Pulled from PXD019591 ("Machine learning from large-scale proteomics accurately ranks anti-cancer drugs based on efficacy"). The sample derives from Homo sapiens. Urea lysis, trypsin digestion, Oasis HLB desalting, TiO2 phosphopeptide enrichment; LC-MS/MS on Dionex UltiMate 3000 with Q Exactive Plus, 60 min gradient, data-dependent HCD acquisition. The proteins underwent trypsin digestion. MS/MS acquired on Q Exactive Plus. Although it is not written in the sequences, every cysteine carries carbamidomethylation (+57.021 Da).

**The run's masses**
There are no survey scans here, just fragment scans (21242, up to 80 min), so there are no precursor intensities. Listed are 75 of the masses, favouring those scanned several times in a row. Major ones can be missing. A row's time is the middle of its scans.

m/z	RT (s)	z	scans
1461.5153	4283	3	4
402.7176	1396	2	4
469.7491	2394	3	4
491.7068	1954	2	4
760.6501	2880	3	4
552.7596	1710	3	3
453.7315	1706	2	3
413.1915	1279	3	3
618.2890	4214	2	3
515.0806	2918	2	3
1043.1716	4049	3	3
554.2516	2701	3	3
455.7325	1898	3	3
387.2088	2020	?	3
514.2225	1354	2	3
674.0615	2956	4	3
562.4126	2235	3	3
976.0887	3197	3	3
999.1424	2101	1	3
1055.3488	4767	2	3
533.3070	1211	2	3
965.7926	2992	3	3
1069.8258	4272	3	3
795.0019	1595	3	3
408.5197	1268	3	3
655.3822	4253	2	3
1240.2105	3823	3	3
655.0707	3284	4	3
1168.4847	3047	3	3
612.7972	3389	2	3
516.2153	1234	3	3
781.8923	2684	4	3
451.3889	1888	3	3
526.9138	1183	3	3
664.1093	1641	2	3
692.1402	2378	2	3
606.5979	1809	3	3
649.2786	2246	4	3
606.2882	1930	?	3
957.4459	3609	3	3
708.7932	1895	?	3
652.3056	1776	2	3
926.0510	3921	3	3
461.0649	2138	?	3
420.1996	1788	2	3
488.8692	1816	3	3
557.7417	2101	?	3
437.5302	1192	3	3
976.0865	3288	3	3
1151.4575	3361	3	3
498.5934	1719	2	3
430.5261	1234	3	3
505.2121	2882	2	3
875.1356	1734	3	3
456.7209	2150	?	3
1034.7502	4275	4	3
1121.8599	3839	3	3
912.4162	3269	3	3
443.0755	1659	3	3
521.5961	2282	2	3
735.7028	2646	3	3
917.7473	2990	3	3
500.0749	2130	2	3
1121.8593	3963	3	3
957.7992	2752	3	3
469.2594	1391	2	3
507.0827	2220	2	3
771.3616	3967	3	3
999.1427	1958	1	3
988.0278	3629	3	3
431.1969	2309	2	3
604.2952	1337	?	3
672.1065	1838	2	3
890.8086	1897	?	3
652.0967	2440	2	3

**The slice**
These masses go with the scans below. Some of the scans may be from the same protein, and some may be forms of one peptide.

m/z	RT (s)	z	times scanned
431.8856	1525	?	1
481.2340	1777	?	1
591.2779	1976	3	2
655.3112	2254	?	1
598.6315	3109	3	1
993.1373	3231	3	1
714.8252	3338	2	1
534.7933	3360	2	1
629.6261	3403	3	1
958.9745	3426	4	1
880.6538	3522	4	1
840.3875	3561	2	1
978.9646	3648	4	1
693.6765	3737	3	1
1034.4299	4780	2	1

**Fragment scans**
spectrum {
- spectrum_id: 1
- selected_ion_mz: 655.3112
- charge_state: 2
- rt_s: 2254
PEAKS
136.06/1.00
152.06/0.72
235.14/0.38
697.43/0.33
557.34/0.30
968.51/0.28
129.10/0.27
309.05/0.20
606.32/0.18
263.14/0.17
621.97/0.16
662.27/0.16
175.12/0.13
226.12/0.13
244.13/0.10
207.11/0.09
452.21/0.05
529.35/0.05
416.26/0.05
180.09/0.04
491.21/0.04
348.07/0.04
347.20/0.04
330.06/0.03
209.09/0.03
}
Candidates, best first:
1. DKSDS[Phospho]PAIQLR, favoured
2. DKS[Phospho]DSPAIQLR, outside chance
The peaks do not settle the modification site.
Ions assigned (top candidate): 175.12 (y1); 226.12 (b2-H2O); 244.13 (b2); 416.26 (y3); 529.35 (y4); 606.32 (p-H3PO4++); 697.43 (y6); 968.51 (y9-H3PO4)

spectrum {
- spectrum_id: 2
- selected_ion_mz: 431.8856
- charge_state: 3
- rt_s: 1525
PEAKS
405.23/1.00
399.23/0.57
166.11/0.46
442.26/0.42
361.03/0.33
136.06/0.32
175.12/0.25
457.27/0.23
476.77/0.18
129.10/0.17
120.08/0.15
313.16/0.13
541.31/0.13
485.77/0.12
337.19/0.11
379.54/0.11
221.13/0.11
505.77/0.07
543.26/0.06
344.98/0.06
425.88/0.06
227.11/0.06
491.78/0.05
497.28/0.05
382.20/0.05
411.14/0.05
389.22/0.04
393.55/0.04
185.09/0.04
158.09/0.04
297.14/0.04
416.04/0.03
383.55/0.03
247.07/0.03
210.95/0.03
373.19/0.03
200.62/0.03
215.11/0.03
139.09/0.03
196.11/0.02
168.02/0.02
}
Candidates, best first:
1. SRS[Phospho]PLLNDRR, probable
Ions assigned: 158.09 (y1-NH3); 166.11 (y2++); 175.12 (y1); 215.11 (y3-NH3++); 227.11 (b2-NH3); 313.16 (b3-H3PO4); 337.19 (y5++); 399.23 (p-H3PO4+++); 411.14 (b3); 425.88 (p-H2O+++); 442.26 (y7++); 476.77 (y8-H3PO4++); 543.26 (y4-NH3)

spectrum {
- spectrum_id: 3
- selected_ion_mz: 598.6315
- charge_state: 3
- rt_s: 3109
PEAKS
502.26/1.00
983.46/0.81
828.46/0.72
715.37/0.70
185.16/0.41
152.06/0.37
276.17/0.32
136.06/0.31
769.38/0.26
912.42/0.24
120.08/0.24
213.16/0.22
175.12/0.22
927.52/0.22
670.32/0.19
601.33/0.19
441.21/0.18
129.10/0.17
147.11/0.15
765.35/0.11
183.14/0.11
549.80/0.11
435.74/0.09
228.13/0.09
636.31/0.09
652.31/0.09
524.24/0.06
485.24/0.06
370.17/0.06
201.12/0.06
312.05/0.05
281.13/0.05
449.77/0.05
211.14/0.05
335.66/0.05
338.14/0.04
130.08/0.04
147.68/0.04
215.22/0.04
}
Candidates, best first:
1. S[Phospho]TQAATQVVLNVPETR, favoured
2. ST[Phospho]QAATQVVLNVPETR, outside chance
The peaks do not settle the modification site.
Ions assigned (top candidate): 175.12 (y1); 185.16 (VL-CO internal); 213.16 (VL internal); 228.13 (QV internal); 276.17 (y2); 370.17 (b4-H3PO4); 441.21 (b5-H3PO4); 485.24 (y4-NH3); 502.26 (y4); 601.33 (y5); 670.32 (b7-H3PO4); 715.37 (y6); 769.38 (b8-H3PO4); 828.46 (y7); 927.52 (y8)

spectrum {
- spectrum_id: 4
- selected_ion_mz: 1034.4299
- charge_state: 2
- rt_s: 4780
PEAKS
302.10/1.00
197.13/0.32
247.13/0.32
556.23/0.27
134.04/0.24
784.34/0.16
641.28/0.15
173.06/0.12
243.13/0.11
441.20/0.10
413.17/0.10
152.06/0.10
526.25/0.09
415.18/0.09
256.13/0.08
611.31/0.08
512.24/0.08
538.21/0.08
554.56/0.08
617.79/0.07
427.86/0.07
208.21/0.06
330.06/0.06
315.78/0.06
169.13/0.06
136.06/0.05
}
Candidates, best first:
1. DGELPVEDDIDLS[Phospho]DVELD, probable
Ions assigned: 134.04 (y1); 169.13 (PV-CO internal); 173.06 (b2); 197.13 (PV internal); 243.13 (EL internal); 247.13 (y2); 302.10 (b3); 415.18 (b4); 441.20 (PVED internal); 512.24 (b5); 556.23 (PVEDD internal); 611.31 (b6)

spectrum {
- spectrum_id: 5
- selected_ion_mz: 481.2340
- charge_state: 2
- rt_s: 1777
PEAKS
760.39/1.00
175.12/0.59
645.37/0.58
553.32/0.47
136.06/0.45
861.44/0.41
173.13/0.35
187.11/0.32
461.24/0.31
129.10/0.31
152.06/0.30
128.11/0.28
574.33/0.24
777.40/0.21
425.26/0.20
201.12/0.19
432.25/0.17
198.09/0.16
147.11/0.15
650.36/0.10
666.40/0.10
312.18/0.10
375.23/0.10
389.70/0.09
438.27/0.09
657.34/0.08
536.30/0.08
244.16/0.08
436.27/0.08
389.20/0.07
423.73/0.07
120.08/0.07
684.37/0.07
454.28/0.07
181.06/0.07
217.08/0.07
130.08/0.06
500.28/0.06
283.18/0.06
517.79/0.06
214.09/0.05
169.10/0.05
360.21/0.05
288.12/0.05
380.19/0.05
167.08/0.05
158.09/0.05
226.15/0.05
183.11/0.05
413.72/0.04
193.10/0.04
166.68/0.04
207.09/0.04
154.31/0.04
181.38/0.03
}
Candidates, best first:
1. NT[Phospho]LQLHR, secure
Ions assigned: 158.09 (y1-NH3); 175.12 (y1); 198.09 (b2-H3PO4); 312.18 (y2); 375.23 (y6-H3PO4++); 425.26 (y3); 536.30 (y4-NH3); 553.32 (y4); 666.40 (y5)
Likely also present: VTDALNATR [z=2] - 201.12 (b2); 461.24 (y4); 574.33 (y5); 645.37 (y6); 760.39 (y7); 861.44 (y8)

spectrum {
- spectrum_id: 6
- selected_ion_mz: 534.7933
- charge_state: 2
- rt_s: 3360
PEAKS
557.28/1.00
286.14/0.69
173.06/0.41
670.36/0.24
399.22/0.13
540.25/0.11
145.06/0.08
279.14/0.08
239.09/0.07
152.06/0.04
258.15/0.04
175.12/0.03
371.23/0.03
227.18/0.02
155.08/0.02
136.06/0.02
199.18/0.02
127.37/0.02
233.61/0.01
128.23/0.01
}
Candidates, best first:
1. [Carbamyl]-ELLLPGNNR, probable
Ions assigned: 145.06 (a1); 155.08 (PG internal); 173.06 (b1); 175.12 (y1); 199.18 (LL-CO internal); 227.18 (LL internal); 258.15 (a2); 279.14 (y5++); 286.14 (b2); 371.23 (a3); 399.22 (b3); 540.25 (y5-NH3); 557.28 (y5); 670.36 (y6)

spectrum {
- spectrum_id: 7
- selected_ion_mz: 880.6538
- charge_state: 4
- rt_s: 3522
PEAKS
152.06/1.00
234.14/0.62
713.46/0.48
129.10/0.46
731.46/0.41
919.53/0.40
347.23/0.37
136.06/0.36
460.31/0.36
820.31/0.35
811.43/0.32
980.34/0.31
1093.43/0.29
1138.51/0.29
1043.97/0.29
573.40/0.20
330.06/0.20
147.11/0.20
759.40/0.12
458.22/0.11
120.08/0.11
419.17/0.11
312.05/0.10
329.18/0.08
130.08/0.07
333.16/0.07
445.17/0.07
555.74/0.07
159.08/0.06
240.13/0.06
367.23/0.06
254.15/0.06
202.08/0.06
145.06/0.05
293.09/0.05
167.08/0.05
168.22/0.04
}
Candidates, best first:
1. KEAESCDCLQGFQLTHSLGGGT[Phospho]GSGMGTLLISK, outside chance
2. KEAESCDCLQGFQLTHS[Phospho]LGGGTGSGMGTLLISK, outside chance
3. KEAESCDCLQGFQLTHSLGGGTGS[Phospho]GMGTLLISK, outside chance
4. KEAESCDCLQGFQLT[Phospho]HSLGGGTGSGMGTLLISK, outside chance
The peaks do not settle the modification site.
Ions assigned (top candidate): 120.08 (F immonium); 129.10 (y1-H2O); 130.08 (y1-NH3); 145.06 (GS internal); 147.11 (y1); 159.08 (GT internal); 202.08 (GSG internal); 234.14 (y2); 240.13 (b2-H2O); 329.18 (b3); 333.16 (QGF internal); 347.23 (y3); 458.22 (b4); 460.31 (y4); 573.40 (y5); 713.46 (y7-H2O); 731.46 (y7); 759.40 (y17-H3PO4++); 820.31 (b7); 919.53 (y9); 980.34 (b8); 1043.97 (b18-H2O++); 1093.43 (b9); 1138.51 (b21++)

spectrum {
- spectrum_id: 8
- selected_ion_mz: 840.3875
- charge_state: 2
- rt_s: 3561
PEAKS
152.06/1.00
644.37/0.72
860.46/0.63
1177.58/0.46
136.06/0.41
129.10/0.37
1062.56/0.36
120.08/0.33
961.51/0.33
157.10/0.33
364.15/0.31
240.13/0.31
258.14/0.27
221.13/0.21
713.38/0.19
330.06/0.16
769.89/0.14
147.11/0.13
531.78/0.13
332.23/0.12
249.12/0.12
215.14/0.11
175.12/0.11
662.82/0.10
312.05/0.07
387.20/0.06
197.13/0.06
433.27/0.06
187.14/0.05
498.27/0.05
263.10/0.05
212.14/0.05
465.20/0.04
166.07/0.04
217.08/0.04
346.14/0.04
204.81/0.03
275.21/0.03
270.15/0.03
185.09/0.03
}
Candidates, best first: not identified

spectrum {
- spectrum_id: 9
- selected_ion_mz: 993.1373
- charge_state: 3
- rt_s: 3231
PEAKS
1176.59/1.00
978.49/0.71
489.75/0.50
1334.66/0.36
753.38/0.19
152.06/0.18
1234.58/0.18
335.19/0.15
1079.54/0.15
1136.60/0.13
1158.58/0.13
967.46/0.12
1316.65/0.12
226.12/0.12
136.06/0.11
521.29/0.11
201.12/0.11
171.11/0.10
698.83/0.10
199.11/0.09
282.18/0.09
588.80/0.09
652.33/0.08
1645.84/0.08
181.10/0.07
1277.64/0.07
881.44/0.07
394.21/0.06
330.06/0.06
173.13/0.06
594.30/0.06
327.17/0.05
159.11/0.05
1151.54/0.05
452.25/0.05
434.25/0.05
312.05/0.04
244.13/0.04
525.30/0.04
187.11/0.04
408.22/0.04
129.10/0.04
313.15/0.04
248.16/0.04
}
Candidates, best first:
1. LSVGS[Phospho]VTSRPST[Phospho]PTLGTPTPQTMSVSTK, uncertain
2. LSVGSVTS[Phospho]RPST[Phospho]PTLGTPTPQTMSVSTK, outside chance
3. LSVGSVT[Phospho]SRPST[Phospho]PTLGTPTPQTMSVSTK, outside chance
4. LSVGS[Phospho]VTSRPS[Phospho]TPTLGTPTPQTMSVSTK, outside chance
The peaks do not settle the modification site.
Ions assigned (top candidate): 129.10 (y1-H2O); 159.11 (SV-CO internal); 171.11 (LG internal); 173.13 (a2); 181.10 (PT-H2O internal); 187.11 (SV internal); 199.11 (PT internal); 201.12 (b2); 226.12 (PQ internal); 244.13 (SVG internal); 248.16 (y2); 282.18 (b3-H2O); 327.17 (TPQ internal); 335.19 (y3); 489.75 (y9++); 521.29 (y5); 525.30 (b6-H3PO4); 588.80 (y11++); 652.33 (y6); 753.38 (y7); 881.44 (y8); 967.46 (b9); 978.49 (y9); 1079.54 (y10); 1151.54 (b11); 1158.58 (y11-H2O); 1176.59 (y11); 1234.58 (b12-H3PO4); 1277.64 (y12); 1316.65 (y13-H2O); 1334.66 (y13); 1645.84 (y16)

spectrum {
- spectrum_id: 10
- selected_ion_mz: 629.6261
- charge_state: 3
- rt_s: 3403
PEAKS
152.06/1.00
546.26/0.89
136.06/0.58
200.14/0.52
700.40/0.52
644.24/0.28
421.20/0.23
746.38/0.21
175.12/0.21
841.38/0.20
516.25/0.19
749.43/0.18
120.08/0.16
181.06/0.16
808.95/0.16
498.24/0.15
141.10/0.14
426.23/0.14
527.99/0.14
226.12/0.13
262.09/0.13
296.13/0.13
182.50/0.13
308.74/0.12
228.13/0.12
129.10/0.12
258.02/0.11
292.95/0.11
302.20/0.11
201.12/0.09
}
Candidates, best first: none found

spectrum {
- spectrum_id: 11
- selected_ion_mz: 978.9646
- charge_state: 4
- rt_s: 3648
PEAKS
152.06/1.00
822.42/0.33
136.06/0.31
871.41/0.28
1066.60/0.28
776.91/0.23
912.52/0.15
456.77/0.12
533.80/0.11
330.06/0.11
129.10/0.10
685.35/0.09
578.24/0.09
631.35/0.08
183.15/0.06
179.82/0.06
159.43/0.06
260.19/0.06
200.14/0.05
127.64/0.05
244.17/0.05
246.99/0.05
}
Candidates, best first:
1. VTLEGPSATAPASS[Phospho]PGLAKPQMPPGPCS[Phospho]PGPLAQLQSR, outside chance
2. VTLEGPS[Phospho]ATAPASSPGLAKPQMPPGPCS[Phospho]PGPLAQLQSR, outside chance
3. VTLEGPSATAPAS[Phospho]SPGLAKPQMPPGPCS[Phospho]PGPLAQLQSR, outside chance
The peaks do not settle the modification site.
Ions assigned (top candidate): 456.77 (y8++); 533.80 (y10++); 631.35 (y5); 685.35 (y6-NH3); 822.42 (y16-H3PO4++); 912.52 (y8); 1066.60 (y10)

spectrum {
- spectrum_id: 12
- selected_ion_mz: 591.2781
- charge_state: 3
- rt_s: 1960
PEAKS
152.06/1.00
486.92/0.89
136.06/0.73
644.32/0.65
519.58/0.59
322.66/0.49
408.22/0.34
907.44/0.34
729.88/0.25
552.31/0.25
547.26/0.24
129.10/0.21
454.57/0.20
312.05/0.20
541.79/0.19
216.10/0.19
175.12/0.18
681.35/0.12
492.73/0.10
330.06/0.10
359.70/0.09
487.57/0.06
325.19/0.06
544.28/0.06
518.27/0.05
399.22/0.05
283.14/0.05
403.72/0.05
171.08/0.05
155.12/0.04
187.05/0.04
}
Candidates, best first:
1. TNPPTQKPPS[Phospho]PPMSGR, probable
Ions assigned: 175.12 (y1); 216.10 (b2); 322.66 (y6++); 519.58 (y14+++); 547.26 (y5); 552.31 (PPTQK internal); 644.32 (y6); 681.35 (y13-H3PO4++); 729.88 (y14-H3PO4++); 907.44 (y9-H3PO4)

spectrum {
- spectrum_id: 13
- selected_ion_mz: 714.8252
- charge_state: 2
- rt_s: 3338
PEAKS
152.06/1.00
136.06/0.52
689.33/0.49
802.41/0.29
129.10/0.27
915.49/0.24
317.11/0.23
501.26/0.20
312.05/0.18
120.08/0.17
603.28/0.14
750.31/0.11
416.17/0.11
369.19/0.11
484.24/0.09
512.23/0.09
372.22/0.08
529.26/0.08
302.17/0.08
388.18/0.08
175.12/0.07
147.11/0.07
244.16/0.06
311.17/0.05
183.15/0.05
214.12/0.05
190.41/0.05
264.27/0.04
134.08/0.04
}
Candidates, best first:
1. SDNVLLGMEGS[Phospho]VK, probable
Ions assigned: 129.10 (y1-H2O); 147.11 (y1); 317.11 (b3); 372.22 (y4-H3PO4); 388.18 (a4); 416.17 (b4); 501.26 (y5-H3PO4); 512.23 (b5-NH3); 529.26 (b5); 689.33 (y7-H3PO4); 802.41 (y8-H3PO4); 915.49 (y9-H3PO4)

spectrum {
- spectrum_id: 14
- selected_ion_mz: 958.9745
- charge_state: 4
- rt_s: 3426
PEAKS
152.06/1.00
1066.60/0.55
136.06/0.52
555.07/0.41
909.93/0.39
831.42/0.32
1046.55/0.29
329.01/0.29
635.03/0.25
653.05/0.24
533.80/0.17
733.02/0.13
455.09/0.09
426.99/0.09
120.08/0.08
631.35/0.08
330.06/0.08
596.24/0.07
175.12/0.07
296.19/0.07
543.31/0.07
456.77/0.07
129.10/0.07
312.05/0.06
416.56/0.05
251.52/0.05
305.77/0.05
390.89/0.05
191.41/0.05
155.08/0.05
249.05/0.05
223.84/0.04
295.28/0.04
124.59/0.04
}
Candidates, best first:
1. VTLEGPSATAPASS[Phospho]PGLAKPQMPPGPCSPGPLAQLQSR, outside chance
2. VTLEGPS[Phospho]ATAPASSPGLAKPQMPPGPCSPGPLAQLQSR, outside chance
3. VTLEGPSATAPAS[Phospho]SPGLAKPQMPPGPCSPGPLAQLQSR, outside chance
4. VTLEGPSAT[Phospho]APASSPGLAKPQMPPGPCSPGPLAQLQSR, outside chance
The peaks do not settle the modification site.
Ions assigned (top candidate): 175.12 (y1); 296.19 (b3-H2O); 456.77 (y8++); 533.80 (y10++); 631.35 (y5); 831.42 (y16++); 1066.60 (y10)

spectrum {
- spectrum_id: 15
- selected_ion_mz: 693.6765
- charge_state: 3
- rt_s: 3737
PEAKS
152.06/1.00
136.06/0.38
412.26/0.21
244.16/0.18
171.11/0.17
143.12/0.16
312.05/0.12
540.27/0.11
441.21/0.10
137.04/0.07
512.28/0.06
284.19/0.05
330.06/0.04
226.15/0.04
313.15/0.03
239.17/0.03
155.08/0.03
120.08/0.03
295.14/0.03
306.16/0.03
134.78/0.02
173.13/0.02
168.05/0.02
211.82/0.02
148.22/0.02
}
Candidates, best first:
1. GLLPGGTQVLDGTSGFS[Phospho]PAPK, uncertain
2. GLLPGGTQVLDGTS[Phospho]GFSPAPK, outside chance
The peaks do not settle the modification site.
Ions assigned (top candidate): 120.08 (F immonium); 143.12 (a2); 171.11 (b2); 226.15 (y2-H2O); 244.16 (y2); 284.19 (b3); 313.15 (PGGT internal); 412.26 (y4); 441.21 (PGGTQ internal); 540.27 (PGGTQV internal)

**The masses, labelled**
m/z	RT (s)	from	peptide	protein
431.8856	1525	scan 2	SRS[Phospho]PLLNDRR	PRP4K
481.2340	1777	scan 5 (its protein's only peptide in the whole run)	NT[Phospho]LQLHR	RPL15 (rests on one peptide)
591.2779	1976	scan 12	TNPPTQKPPS[Phospho]PPMSGR	ABI1
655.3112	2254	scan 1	DKSDS[Phospho]PAIQLR (site uncertain)	SIN3A
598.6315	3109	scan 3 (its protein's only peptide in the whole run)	S[Phospho]TQAATQVVLNVPETR (site uncertain)	PMPCB (rests on one peptide)
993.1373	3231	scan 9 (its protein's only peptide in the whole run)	LSVGS[Phospho]VTSRPST[Phospho]PTLGTPTPQTMSVSTK (site uncertain)	TAF9 (rests on one peptide)
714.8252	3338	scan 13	SDNVLLGMEGS[Phospho]VK	-
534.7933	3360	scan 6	[Carbamyl]-ELLLPGNNR	ICAM1
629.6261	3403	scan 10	not assigned	-
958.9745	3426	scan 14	VTLEGPSATAPASS[Phospho]PGLAKPQMPPGPCSPGPLAQLQSR (only a guess)	CC2D1A, if the peptide is right
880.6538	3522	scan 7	KEAESCDCLQGFQLTHSLGGGT[Phospho]GSGMGTLLISK (only a guess)	TUBB (or a close relative), if the peptide is right
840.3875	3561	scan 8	not assigned	-
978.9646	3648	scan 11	VTLEGPSATAPASS[Phospho]PGLAKPQMPPGPCS[Phospho]PGPLAQLQSR (only a guess)	CC2D1A, if the peptide is right
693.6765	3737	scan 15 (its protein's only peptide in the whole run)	GLLPGGTQVLDGTSGFS[Phospho]PAPK (uncertain)	CCNL2, if the peptide is right (rests on one peptide)
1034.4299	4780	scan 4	DGELPVEDDIDLS[Phospho]DVELD	PDIA6